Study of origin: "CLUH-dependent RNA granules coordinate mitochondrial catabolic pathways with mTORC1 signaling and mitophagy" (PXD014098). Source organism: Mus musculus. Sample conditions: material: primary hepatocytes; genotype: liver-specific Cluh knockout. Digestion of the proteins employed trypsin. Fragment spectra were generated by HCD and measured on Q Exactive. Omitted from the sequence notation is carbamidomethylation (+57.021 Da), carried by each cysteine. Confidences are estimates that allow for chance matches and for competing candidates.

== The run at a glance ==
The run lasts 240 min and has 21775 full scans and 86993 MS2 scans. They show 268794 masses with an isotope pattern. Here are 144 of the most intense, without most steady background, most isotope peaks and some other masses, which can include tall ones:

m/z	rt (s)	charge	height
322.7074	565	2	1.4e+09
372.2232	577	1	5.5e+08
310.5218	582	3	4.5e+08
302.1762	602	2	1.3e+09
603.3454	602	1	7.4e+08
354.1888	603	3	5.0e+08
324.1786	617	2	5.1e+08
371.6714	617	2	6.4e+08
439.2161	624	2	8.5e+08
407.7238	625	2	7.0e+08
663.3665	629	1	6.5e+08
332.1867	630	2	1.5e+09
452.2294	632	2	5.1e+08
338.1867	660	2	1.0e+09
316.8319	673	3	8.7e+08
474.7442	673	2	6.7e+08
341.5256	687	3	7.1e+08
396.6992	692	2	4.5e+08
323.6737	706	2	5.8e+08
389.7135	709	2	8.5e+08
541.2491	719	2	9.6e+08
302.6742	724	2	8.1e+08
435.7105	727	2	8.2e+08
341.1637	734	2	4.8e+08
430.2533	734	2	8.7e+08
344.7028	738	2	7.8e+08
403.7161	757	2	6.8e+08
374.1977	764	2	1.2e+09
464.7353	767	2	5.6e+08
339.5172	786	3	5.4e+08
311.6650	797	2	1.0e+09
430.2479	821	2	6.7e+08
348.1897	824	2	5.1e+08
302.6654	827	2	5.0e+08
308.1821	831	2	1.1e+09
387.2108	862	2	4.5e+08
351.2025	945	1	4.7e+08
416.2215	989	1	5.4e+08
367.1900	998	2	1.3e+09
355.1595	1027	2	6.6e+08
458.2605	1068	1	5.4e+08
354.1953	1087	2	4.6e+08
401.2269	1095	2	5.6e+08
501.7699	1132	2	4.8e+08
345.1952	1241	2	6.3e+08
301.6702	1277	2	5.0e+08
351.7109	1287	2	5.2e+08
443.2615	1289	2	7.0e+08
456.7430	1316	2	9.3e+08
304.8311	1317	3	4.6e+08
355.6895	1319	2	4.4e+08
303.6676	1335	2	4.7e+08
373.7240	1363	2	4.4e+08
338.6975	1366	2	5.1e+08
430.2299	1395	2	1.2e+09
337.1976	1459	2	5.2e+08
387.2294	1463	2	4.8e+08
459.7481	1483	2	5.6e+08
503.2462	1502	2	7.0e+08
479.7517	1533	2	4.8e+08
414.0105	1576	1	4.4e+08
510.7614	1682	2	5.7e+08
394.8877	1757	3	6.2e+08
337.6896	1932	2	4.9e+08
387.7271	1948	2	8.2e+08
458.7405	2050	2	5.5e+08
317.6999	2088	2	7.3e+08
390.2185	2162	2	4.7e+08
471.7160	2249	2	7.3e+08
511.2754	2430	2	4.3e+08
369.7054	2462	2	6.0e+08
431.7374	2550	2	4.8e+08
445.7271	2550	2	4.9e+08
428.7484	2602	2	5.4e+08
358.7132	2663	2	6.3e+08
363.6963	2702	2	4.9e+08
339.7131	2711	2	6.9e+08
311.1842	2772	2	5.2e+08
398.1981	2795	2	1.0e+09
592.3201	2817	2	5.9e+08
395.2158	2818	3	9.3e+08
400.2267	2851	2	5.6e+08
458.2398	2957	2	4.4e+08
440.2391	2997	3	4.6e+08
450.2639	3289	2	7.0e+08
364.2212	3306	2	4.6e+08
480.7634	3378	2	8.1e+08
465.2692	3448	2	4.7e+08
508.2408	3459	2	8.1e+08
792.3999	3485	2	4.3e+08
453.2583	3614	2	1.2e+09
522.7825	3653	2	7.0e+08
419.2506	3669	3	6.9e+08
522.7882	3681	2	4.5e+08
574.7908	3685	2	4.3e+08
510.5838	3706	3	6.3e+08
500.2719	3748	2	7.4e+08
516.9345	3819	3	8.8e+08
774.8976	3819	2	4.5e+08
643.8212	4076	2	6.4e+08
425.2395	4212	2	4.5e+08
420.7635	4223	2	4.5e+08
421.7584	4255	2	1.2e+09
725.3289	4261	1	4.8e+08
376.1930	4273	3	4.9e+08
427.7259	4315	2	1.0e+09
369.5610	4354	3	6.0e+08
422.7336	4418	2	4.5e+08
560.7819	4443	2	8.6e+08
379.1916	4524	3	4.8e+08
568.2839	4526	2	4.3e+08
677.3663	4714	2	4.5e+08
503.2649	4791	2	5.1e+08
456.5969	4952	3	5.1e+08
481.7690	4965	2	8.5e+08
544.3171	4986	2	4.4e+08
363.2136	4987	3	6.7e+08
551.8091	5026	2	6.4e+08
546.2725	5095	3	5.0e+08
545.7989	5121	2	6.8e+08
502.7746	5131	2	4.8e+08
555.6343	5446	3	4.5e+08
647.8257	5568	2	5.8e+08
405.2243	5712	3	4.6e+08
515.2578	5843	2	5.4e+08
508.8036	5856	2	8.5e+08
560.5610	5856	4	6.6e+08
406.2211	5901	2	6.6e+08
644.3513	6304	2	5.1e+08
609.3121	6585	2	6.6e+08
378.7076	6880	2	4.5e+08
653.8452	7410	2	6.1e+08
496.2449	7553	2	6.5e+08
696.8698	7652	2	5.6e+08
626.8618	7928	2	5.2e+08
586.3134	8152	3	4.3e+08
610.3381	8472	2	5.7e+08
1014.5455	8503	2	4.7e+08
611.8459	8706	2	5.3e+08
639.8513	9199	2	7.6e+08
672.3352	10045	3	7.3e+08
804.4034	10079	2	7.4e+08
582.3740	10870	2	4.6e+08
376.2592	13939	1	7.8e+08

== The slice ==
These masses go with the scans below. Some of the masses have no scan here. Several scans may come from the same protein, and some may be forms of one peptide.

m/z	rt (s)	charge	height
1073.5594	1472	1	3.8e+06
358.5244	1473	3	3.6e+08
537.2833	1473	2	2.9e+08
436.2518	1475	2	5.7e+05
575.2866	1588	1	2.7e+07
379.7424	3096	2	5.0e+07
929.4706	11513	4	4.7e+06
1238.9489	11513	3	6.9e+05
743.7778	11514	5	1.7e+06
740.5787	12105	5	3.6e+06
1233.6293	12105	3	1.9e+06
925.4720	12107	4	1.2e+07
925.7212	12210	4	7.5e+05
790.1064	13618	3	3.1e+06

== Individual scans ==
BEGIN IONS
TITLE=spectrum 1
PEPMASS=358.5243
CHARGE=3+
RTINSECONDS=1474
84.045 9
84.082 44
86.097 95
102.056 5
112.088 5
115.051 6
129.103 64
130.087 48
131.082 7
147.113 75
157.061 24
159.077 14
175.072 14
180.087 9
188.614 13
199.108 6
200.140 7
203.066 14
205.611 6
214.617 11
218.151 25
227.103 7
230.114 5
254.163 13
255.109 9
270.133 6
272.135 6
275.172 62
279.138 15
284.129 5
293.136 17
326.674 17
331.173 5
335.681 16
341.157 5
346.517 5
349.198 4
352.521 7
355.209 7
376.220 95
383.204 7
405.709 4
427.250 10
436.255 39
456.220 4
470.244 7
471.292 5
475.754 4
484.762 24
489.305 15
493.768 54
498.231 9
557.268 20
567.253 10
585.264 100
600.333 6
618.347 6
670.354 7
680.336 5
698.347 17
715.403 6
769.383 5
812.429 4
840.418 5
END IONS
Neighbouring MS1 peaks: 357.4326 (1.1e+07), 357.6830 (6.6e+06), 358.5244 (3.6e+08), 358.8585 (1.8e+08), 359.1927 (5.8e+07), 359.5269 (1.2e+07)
First choice: SDRPELTGAK
Estimated probability: 99%
Source protein: Electron transfer flavoprotein subunit alpha, mitochondrial (Etfa, Q99LC5)
Fragment ions: 84.05 imm(E-H2O), 84.08 imm(K-NH3), 86.10 imm(L/I), 102.06 imm(E), 112.09 imm(R-NH3), 129.10 y1-H2O, 130.09 y1-NH3, 131.08 internal TG-CO, 147.11 y1, 159.08 internal TG, 175.07 a2, 180.09 b3(2+), 188.61 y4(2+), 199.11 internal PE-CO, 200.14 y2-H2O, 203.07 b2, 218.15 y2, 227.10 internal PE, 230.11 internal TGA, 254.16 internal RP, 272.14 internal DR, 275.17 y3, 284.13 b5-H2O(2+), 293.14 b5(2+), 331.17 a3, 341.16 b3-H2O, 349.20 y7-H2O(2+), 352.52 prec-H2O(3+), 376.22 y4, 383.20 internal RPE, 427.25 y8-H2O(2+), 436.26 y8(2+), 456.22 b4, 471.29 y5-H2O, 484.76 y9-H2O(2+), 489.31 y5, 493.77 y9(2+), 498.23 internal DRPE, 557.27 a5, 567.25 b5-H2O, 585.26 b5, 600.33 y6-H2O, 618.35 y6, 670.35 a6, 680.34 b6-H2O, 698.35 b6, 715.40 y7

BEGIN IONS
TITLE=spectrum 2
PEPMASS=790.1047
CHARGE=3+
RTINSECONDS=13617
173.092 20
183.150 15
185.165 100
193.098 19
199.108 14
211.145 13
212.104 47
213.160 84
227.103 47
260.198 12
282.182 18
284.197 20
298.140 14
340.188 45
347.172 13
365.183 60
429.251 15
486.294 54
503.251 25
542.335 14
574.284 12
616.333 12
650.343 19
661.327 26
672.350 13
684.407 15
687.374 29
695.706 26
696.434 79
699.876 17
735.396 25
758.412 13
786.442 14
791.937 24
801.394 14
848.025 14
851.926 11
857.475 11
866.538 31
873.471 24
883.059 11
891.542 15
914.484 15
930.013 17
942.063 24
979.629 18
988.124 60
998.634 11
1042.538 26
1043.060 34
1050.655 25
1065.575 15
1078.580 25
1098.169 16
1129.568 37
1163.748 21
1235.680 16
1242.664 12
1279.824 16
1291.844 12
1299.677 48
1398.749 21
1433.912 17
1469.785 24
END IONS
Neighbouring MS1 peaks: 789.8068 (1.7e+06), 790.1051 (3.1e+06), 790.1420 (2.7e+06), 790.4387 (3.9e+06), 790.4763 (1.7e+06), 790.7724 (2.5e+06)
First choice: IVAPELYIAVGISGAIQ[+0.9840]HLAGM[+15.9949]K
Estimated probability: 95%
Competing matches: IVAPELYIAVGISGAIQ[+0.9840]H[+15.9949]LAGMK, probability 5%
These differ only in where the modification sits.
Source protein: Electron transfer flavoprotein subunit alpha, mitochondrial (Etfa, Q99LC5)
Fragment ions for the first candidate: 185.17 a2, 213.16 b2, 284.20 b3, 298.14 internal APE, 340.19 internal PEL, 503.25 internal PELY, 616.33 internal PELYI, 650.34 y13(2+), 672.35 y6, 687.37 internal PELYIA, 695.71 y20(3+), 699.88 y14(2+), 735.40 y15(2+), 786.44 b7, 791.94 y16(2+), 801.39 y7, 873.47 y17(2+), 914.48 y8, 930.01 y18(2+), 1042.54 y10, 1043.06 y20(2+), 1065.58 y11-CH4SO, 1078.58 y21(2+), 1129.57 y11, 1235.68 y13-CH4SO, 1242.66 y12, 1299.68 y13, 1398.75 y14, 1469.79 y15

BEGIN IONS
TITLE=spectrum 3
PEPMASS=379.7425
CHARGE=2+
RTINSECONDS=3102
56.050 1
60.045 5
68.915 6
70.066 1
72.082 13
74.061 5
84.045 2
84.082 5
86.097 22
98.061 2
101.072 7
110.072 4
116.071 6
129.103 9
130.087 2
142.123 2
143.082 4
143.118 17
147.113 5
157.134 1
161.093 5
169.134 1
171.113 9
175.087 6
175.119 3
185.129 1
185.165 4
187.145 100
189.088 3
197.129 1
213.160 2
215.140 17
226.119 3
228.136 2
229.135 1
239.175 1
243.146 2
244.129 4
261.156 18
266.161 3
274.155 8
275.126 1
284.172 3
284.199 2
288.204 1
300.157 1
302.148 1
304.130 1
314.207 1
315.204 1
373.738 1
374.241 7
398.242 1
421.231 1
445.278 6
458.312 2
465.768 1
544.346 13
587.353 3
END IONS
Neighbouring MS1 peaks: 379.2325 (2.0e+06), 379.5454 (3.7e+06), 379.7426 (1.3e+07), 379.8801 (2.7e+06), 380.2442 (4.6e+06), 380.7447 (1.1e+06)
First choice: TIVAINK
Estimated probability: 99%
Source protein: Electron transfer flavoprotein subunit alpha, mitochondrial (Etfa, Q99LC5)
Fragment ions: 72.08 imm(V), 74.06 a1, 84.08 imm(K-NH3), 86.10 imm(L/I), 129.10 y1-H2O, 130.09 y1-NH3, 143.12 internal VA-CO, 147.11 y1, 157.13 internal AI-CO, 171.11 internal VA, 185.13 internal AI, 185.17 internal IV-CO, 187.15 a2, 197.13 b2-H2O, 213.16 internal IV, 215.14 b2, 228.14 internal IN, 243.15 y2-H2O, 244.13 y2-NH3, 261.16 y2, 284.20 internal IVA, 314.21 b3, 374.24 y3, 398.24 internal VAIN, 445.28 y4, 544.35 y5

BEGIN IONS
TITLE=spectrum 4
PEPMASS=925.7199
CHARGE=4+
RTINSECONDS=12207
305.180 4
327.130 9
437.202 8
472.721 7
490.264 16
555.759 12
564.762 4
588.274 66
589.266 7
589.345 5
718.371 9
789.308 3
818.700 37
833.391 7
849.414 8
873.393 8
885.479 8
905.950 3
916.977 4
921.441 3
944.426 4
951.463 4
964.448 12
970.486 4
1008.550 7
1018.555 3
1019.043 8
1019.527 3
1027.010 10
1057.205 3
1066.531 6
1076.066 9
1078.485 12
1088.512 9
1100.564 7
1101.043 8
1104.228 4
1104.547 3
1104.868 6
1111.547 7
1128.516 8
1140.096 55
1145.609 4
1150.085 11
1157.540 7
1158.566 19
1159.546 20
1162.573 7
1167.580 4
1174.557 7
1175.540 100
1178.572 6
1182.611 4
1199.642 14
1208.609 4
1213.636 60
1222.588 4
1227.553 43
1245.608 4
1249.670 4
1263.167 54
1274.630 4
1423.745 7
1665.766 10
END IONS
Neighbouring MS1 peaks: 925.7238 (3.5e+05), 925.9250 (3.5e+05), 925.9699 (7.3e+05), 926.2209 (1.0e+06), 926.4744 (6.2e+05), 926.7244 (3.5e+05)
First choice: LLYDLADQLHAAVGASRAAVDAGFVPNDMQ[+0.9840]VGQTGK
Estimated probability: 85%
Source protein: Electron transfer flavoprotein subunit alpha, mitochondrial (Etfa, Q99LC5)
Fragment ions: 305.18 y3, 327.13 internal PND, 490.26 y5, 588.27 y11(2+), 718.37 y7, 849.41 y8, 964.45 y9, 1018.56 b20(2+), 1076.07 b21(2+), 1078.49 y10, 1104.23 y33(3+), 1140.10 b23(2+), 1157.54 y11-H2O, 1158.57 y34(3+), 1175.54 y11, 1182.61 b10, 1213.64 b24(2+), 1263.17 b25(2+), 1274.63 y12, 1423.75 b13

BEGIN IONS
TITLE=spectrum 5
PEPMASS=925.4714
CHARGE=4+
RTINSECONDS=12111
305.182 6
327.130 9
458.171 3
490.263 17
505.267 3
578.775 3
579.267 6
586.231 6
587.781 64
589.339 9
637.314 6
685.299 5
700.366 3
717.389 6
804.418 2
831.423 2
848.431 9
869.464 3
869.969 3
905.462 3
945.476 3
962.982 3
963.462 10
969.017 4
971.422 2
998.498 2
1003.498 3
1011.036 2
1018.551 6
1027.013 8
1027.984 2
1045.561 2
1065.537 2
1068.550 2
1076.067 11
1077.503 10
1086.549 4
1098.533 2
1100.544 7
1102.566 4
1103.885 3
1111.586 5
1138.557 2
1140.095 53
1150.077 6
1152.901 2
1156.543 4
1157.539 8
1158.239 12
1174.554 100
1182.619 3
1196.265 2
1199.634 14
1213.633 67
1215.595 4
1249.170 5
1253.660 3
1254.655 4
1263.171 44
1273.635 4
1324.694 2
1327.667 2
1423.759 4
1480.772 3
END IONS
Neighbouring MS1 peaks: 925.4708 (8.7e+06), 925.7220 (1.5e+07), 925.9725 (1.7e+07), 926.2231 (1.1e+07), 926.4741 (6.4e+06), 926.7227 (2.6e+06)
Relative to scan 4, this peptide measures about 0.99 Da lighter. Shared peaks include that scan's b13, b20(2+), b21(2+), b23(2+), b24(2+), b25(2+), y3 and y5. Shifted by that mass: scan 4's y7 to 717.39, y8 to 848.43, y9 to 963.46, y10 to 1077.50, y11 to 1174.55.
First choice: LLYDLADQLHAAVGASRAAVDAGFVPNDMQVGQTGK
Estimated probability: 99%
Source protein: Electron transfer flavoprotein subunit alpha, mitochondrial (Etfa, Q99LC5)
Fragment ions: 305.18 y3, 327.13 internal PND, 458.17 internal PNDM, 490.26 y5, 505.27 b4, 578.78 y11-H2O(2+), 579.27 y11-NH3(2+), 586.23 internal PNDMQ, 587.78 y11(2+), 589.34 y6, 637.31 y12(2+), 685.30 internal PNDMQV, 700.37 y7-NH3, 717.39 y7, 804.42 b7, 848.43 y8, 963.46 y9, 969.02 b19(2+), 1018.55 b20(2+), 1045.56 b9, 1065.54 y32(3+), 1076.07 b21(2+), 1077.50 y10, 1103.89 y33(3+), 1111.59 b22(2+), 1138.56 y23(2+), 1140.10 b23(2+), 1156.54 y11-H2O, 1157.54 y11-NH3, 1158.24 y34(3+), 1174.55 y11, 1182.62 b10, 1213.63 b24(2+), 1253.66 b11, 1254.66 b25-NH3(2+), 1263.17 b25(2+), 1273.64 y12, 1324.69 b12, 1327.67 y27(2+), 1423.76 b13, 1480.77 b14

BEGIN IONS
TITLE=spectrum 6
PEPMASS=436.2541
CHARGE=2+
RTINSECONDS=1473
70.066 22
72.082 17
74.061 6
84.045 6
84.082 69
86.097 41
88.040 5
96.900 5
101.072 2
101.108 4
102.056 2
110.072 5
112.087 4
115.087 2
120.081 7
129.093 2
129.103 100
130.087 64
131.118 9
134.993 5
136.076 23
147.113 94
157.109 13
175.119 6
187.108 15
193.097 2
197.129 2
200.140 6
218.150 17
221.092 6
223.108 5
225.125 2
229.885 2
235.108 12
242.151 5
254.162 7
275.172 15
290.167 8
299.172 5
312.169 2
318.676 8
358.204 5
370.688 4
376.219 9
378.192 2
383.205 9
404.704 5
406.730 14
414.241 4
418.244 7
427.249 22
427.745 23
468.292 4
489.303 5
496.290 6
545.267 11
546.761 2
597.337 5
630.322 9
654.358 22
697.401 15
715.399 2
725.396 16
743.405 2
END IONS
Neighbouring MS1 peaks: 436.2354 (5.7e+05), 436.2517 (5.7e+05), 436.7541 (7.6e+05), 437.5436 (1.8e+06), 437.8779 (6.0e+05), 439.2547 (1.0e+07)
Against scan 1, this peptide measures about 202.06 Da lighter. The two peak together, so the shorter may have broken off the longer in the ion source. Recurring here: that scan's y1, y2, y3, y4, y5 and y7. Shifted by that mass: scan 1's b4 to 254.16 (b2 here), b5 to 383.21 (b3 here), b6 to 496.29 (b4 here).
First choice: RPELTGAK
Estimated probability: 99%
Source protein: Electron transfer flavoprotein subunit alpha, mitochondrial (Etfa, Q99LC5)
Fragment ions: 70.07 imm(P), 74.06 imm(T), 84.05 imm(E-H2O), 84.08 imm(K-NH3), 86.10 imm(L/I), 101.11 imm(K), 102.06 imm(E), 112.09 imm(R-NH3), 129.10 y1-H2O, 130.09 y1-NH3, 147.11 y1, 200.14 y2-H2O, 218.15 y2, 254.16 b2, 275.17 y3, 290.17 b5-H2O(2+), 299.17 b5(2+), 318.68 b6-H2O(2+), 358.20 y7(2+), 376.22 y4, 383.21 b3, 427.25 prec-H2O(2+), 427.75 prec-NH3(2+), 468.29 a4, 489.30 y5, 496.29 b4, 597.34 b5, 654.36 b6, 697.40 a7, 715.40 y7, 725.40 b7

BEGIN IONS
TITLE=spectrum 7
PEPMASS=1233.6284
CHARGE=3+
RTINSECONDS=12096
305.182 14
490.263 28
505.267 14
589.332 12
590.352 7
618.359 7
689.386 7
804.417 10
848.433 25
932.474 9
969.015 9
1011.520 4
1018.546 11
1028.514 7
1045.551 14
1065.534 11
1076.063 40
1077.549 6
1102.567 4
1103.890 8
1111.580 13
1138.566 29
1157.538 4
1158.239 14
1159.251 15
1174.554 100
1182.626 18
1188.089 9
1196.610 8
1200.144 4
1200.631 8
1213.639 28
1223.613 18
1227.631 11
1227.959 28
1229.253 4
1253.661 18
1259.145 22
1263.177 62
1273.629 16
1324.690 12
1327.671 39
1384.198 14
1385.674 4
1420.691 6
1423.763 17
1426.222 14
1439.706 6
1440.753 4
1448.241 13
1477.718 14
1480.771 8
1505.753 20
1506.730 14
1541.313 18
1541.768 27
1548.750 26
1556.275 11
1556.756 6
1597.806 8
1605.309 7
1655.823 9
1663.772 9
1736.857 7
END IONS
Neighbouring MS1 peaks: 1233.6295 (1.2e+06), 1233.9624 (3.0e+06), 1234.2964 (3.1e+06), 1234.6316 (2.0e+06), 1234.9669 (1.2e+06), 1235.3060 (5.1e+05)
Same neutral mass as scan 5, at another charge and at about the same time. Shared peaks include that scan's y6, y8, y11, y12, y23(2+), y27(2+), y33(3+) and y34(3+).
First choice: LLYDLADQLHAAVGASRAAVDAGFVPNDMQVGQTGK
Estimated probability: 99%
Source protein: Electron transfer flavoprotein subunit alpha, mitochondrial (Etfa, Q99LC5)
Fragment ions: 305.18 y3, 490.26 y5, 505.27 b4, 589.33 y6, 590.35 a5, 618.36 b5, 689.39 b6, 804.42 b7, 848.43 y8, 932.47 b8, 969.02 b19(2+), 1018.55 b20(2+), 1028.51 b9-NH3, 1045.55 b9, 1065.53 y21-H2O(2+), 1076.06 b21(2+), 1102.57 b22-H2O(2+), 1103.89 y33(3+), 1111.58 b22(2+), 1138.57 y23(2+), 1157.54 y11-NH3, 1158.24 y34(3+), 1174.55 y11, 1182.63 b10, 1188.09 y24(2+), 1213.64 b24(2+), 1223.61 y25(2+), 1227.63 prec-H2O(3+), 1227.96 prec-NH3(3+), 1253.66 b11, 1259.15 y26(2+), 1263.18 b25(2+), 1273.63 y12, 1324.69 b12, 1327.67 y27(2+), 1384.20 y28(2+), 1420.69 y13, 1423.76 b13, 1426.22 b28(2+), 1439.71 y29-NH3(2+), 1448.24 y29(2+), 1477.72 y14, 1480.77 b14, 1505.75 y30(2+), 1548.75 y15, 1597.81 y32(2+), 1605.31 b31(2+), 1663.77 y16, 1736.86 y34(2+)

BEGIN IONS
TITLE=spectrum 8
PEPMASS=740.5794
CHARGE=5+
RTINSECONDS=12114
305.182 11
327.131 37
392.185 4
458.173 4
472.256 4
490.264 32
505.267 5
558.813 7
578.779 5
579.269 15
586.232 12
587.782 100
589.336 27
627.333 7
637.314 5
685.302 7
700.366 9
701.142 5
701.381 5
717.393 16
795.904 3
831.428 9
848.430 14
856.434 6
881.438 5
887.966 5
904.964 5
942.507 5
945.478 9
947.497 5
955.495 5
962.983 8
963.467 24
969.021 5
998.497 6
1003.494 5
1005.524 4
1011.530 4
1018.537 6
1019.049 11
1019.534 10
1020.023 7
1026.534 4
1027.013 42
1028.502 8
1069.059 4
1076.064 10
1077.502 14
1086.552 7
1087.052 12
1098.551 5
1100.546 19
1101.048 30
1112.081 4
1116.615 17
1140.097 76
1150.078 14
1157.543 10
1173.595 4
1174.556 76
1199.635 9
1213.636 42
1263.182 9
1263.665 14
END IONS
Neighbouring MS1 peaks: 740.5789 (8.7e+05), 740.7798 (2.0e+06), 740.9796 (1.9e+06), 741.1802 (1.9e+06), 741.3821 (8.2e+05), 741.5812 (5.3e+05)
Same neutral mass as scan 7, at another charge and at about the same time. Recurring here: scan 7's b21(2+), b24(2+), b25(2+), y3, y5, y6, y8 and y11.
First choice: LLYDLADQLHAAVGASRAAVDAGFVPNDMQVGQTGK
Estimated probability: 90%
Source protein: Electron transfer flavoprotein subunit alpha, mitochondrial (Etfa, Q99LC5)
Fragment ions: 305.18 y3, 327.13 internal PND, 392.19 internal LYD, 458.17 internal PNDM, 472.26 y5-H2O, 490.26 y5, 505.27 b4, 578.78 y11-H2O(2+), 579.27 y11-NH3(2+), 586.23 internal PNDMQ, 587.78 y11(2+), 589.34 y6, 627.33 b11(2+), 637.31 y12(2+), 685.30 internal PNDMQV, 700.37 y7-NH3, 717.39 y7, 848.43 y8, 963.47 y9, 969.02 b19(2+), 1076.06 b21(2+), 1077.50 y10, 1101.05 y22-H2O(2+), 1140.10 b23(2+), 1157.54 y11-NH3, 1174.56 y11, 1213.64 b24(2+), 1263.18 b25(2+)

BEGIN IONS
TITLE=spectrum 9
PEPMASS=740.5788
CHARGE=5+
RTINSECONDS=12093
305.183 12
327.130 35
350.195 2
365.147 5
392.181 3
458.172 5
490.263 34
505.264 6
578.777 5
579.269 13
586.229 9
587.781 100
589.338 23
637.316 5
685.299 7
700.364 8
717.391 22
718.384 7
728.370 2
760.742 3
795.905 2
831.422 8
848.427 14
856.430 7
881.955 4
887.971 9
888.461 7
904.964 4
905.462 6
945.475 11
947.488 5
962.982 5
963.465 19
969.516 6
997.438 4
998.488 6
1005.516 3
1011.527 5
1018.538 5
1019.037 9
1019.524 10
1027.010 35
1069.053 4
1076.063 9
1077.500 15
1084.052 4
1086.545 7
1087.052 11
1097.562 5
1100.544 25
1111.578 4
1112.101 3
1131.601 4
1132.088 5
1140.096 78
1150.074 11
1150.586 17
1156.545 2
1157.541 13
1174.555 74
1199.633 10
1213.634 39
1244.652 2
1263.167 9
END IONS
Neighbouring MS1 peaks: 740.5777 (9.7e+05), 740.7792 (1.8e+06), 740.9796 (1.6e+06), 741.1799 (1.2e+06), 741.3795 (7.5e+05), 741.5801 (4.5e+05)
The same neutral mass as scan 5, in a different charge state and at about the same time. The peaks in common include that scan's y6, y7, y8, y9, y10, y11, y11(2+) and y12(2+).
First choice: LLYDLADQLHAAVGASRAAVDAGFVPNDMQVGQTGK
Estimated probability: 90%
Source protein: Electron transfer flavoprotein subunit alpha, mitochondrial (Etfa, Q99LC5)
Fragment ions: 305.18 y3, 327.13 internal PND, 350.20 y7-H2O(2+), 392.18 internal LYD, 458.17 internal PNDM, 490.26 y5, 505.26 b4, 578.78 y11-H2O(2+), 579.27 y11-NH3(2+), 586.23 internal PNDMQ, 587.78 y11(2+), 589.34 y6, 637.32 y12(2+), 685.30 internal PNDMQV, 700.36 y7-NH3, 717.39 y7, 848.43 y8, 963.47 y9, 1018.54 b20(2+), 1019.04 b20(2+)+i, 1076.06 b21(2+), 1077.50 y10, 1111.58 b22(2+), 1140.10 b23(2+), 1156.55 y11-H2O, 1157.54 y11-NH3, 1174.56 y11, 1213.63 b24(2+), 1263.17 b25(2+)

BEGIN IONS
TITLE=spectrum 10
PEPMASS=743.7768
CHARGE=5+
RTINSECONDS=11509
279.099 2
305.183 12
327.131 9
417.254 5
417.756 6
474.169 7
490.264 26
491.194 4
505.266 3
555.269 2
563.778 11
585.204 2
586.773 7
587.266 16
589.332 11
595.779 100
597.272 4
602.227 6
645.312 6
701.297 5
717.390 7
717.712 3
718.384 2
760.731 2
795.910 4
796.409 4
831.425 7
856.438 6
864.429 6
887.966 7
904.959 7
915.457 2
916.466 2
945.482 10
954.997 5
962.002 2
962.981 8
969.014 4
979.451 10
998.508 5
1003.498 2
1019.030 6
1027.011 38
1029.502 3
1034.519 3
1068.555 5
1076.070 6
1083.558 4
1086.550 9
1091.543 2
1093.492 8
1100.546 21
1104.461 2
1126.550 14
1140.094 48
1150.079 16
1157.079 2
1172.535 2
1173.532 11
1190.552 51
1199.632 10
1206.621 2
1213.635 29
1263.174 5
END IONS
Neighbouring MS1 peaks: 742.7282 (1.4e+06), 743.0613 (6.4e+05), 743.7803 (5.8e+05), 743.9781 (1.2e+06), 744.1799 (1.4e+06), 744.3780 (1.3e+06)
Compared with scan 7, the neutral mass is about 15.98 Da heavier. Recurring here: scan 7's b4, b19(2+), b21(2+), b24(2+), b25(2+), y3, y5 and y6. Moved by the same mass: scan 7's y8 to 864.43, y11 to 1190.55.
First choice: LLYDLADQLHAAVGASRAAVDAGFVPNDM[+15.9949]QVGQTGK
Estimated probability: 90%
Source protein: Electron transfer flavoprotein subunit alpha, mitochondrial (Etfa, Q99LC5)
Fragment ions: 279.10 internal YD, 305.18 y3, 327.13 internal PND, 474.17 internal PNDM[+15.9949], 490.26 y5, 505.27 b4, 563.78 y11-CH4SO(2+), 586.77 y11-H2O(2+), 587.27 y11-NH3(2+), 589.33 y6, 595.78 y11(2+), 602.23 internal PNDM[+15.9949]Q, 645.31 y12(2+), 701.30 internal PNDM[+15.9949]QV, 717.39 y7, 717.71 b21(3+), 864.43 y8, 915.46 b8-NH3, 916.47 b8-NH3+i, 969.01 b19(2+), 979.45 y9, 1029.50 y10-CH4SO, 1076.07 b21(2+), 1093.49 y10, 1126.55 y11-CH4SO, 1140.09 b23(2+), 1172.54 y11-H2O, 1173.53 y11-NH3, 1190.55 y11, 1213.64 b24(2+), 1263.17 b25(2+)

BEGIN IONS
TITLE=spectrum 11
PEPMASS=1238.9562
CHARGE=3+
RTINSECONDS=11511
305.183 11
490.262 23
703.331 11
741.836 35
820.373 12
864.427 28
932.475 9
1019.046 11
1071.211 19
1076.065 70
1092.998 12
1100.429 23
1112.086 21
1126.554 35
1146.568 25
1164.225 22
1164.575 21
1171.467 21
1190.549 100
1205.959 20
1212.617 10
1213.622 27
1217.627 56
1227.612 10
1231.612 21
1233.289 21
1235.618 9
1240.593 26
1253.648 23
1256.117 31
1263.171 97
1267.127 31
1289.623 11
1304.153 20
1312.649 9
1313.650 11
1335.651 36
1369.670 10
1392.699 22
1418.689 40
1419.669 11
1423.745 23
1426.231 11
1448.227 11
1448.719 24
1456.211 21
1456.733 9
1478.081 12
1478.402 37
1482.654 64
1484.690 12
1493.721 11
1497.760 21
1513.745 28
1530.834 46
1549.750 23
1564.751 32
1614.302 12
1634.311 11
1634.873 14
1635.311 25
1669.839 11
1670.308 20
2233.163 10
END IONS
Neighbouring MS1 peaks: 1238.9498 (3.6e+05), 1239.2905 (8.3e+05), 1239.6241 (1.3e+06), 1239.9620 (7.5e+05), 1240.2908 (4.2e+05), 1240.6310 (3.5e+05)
Same neutral mass as scan 10, in a different charge state and at about the same time. Shared peaks include scan 10's b21(2+), b24(2+), b25(2+), y3, y5, y8 and y11.
First choice: LLYDLADQLHAAVGASRAAVDAGFVPNDM[+15.9949]QVGQTGK
Estimated probability: 90%
Source protein: Electron transfer flavoprotein subunit alpha, mitochondrial (Etfa, Q99LC5)
Fragment ions: 305.18 y3, 490.26 y5, 864.43 y8, 932.48 b8, 1076.07 b21(2+), 1126.55 y11-CH4SO, 1146.57 y23(2+), 1190.55 y11, 1213.62 b24(2+), 1217.63 prec-CH4SO(3+), 1231.61 y25(2+), 1233.29 prec-NH3(3+), 1253.65 b11, 1263.17 b25(2+), 1267.13 y26(2+), 1289.62 y12, 1335.65 y27(2+), 1418.69 y13-H2O, 1419.67 y13-NH3, 1423.75 b13, 1426.23 b28(2+), 1456.21 y29(2+), 1493.72 y14, 1513.75 y30(2+), 1564.75 y15

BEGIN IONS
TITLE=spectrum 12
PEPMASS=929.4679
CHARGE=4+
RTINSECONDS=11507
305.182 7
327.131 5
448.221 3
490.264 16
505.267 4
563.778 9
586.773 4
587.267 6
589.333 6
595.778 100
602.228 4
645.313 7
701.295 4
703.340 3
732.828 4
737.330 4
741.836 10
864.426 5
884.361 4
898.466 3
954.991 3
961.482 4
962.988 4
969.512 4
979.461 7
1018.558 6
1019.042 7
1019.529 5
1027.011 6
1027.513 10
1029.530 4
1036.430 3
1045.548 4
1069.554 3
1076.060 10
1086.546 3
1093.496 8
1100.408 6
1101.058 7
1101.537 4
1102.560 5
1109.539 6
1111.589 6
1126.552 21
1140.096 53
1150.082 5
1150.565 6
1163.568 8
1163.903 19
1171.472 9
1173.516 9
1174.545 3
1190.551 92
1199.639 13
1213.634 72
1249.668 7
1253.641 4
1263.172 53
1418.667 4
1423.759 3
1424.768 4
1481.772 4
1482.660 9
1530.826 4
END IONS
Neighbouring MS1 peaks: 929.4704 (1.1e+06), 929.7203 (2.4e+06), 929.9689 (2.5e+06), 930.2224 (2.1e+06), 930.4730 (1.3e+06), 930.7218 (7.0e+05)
The same neutral mass as scan 11, in a different charge state and at about the same time. The peaks in common include scan 11's b13, b21(2+), b24(2+), b25(2+), y3, y5, y8 and y11.
First choice: LLYDLADQLHAAVGASRAAVDAGFVPNDM[+15.9949]QVGQTGK
Estimated probability: 90%
Source protein: Electron transfer flavoprotein subunit alpha, mitochondrial (Etfa, Q99LC5)
Fragment ions: 305.18 y3, 327.13 internal PND, 490.26 y5, 505.27 b4, 563.78 y11-CH4SO(2+), 586.77 y11-H2O(2+), 587.27 y11-NH3(2+), 589.33 y6, 595.78 y11(2+), 602.23 internal PNDM[+15.9949]Q, 645.31 y12(2+), 701.30 internal PNDM[+15.9949]QV, 864.43 y8, 979.46 y9, 1018.56 b20(2+), 1045.55 b9, 1076.06 b21(2+), 1093.50 y10, 1109.54 y22-NH3(2+), 1111.59 b22(2+), 1126.55 y11-CH4SO, 1140.10 b23(2+), 1163.57 y34(3+), 1163.90 y34(3+)+i, 1173.52 y11-NH3, 1190.55 y11, 1213.63 b24(2+), 1253.64 b11, 1263.17 b25(2+), 1418.67 y13-H2O, 1423.76 b13, 1424.77 b13+i

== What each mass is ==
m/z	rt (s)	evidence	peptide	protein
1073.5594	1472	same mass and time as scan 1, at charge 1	SDRPELTGAK	Etfa
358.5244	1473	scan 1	SDRPELTGAK	Etfa
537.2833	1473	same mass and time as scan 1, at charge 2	SDRPELTGAK	Etfa
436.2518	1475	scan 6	RPELTGAK	Etfa
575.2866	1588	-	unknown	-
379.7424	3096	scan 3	TIVAINK	Etfa
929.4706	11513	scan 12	LLYDLADQLHAAVGASRAAVDAGFVPNDM[+15.9949]QVGQTGK	Etfa
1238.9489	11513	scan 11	LLYDLADQLHAAVGASRAAVDAGFVPNDM[+15.9949]QVGQTGK	Etfa
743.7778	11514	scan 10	LLYDLADQLHAAVGASRAAVDAGFVPNDM[+15.9949]QVGQTGK	Etfa
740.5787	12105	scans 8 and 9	LLYDLADQLHAAVGASRAAVDAGFVPNDMQVGQTGK	Etfa
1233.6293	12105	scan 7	LLYDLADQLHAAVGASRAAVDAGFVPNDMQVGQTGK	Etfa
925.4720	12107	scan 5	LLYDLADQLHAAVGASRAAVDAGFVPNDMQVGQTGK	Etfa
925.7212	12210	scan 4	LLYDLADQLHAAVGASRAAVDAGFVPNDMQ[+0.9840]VGQTGK	Etfa
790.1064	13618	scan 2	IVAPELYIAVGISGAIQ[+0.9840]HLAGM[+15.9949]K (site uncertain)	Etfa

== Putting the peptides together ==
- Scans 1, 2, 3, 4, 5, 6, 7, 8, 9, 10, 11 and 12: 5 peptides of Electron transfer flavoprotein subunit alpha, mitochondrial (Etfa, Q99LC5). These scans cover residues 207-216, 233-291 and 295-301 of its 333 residues.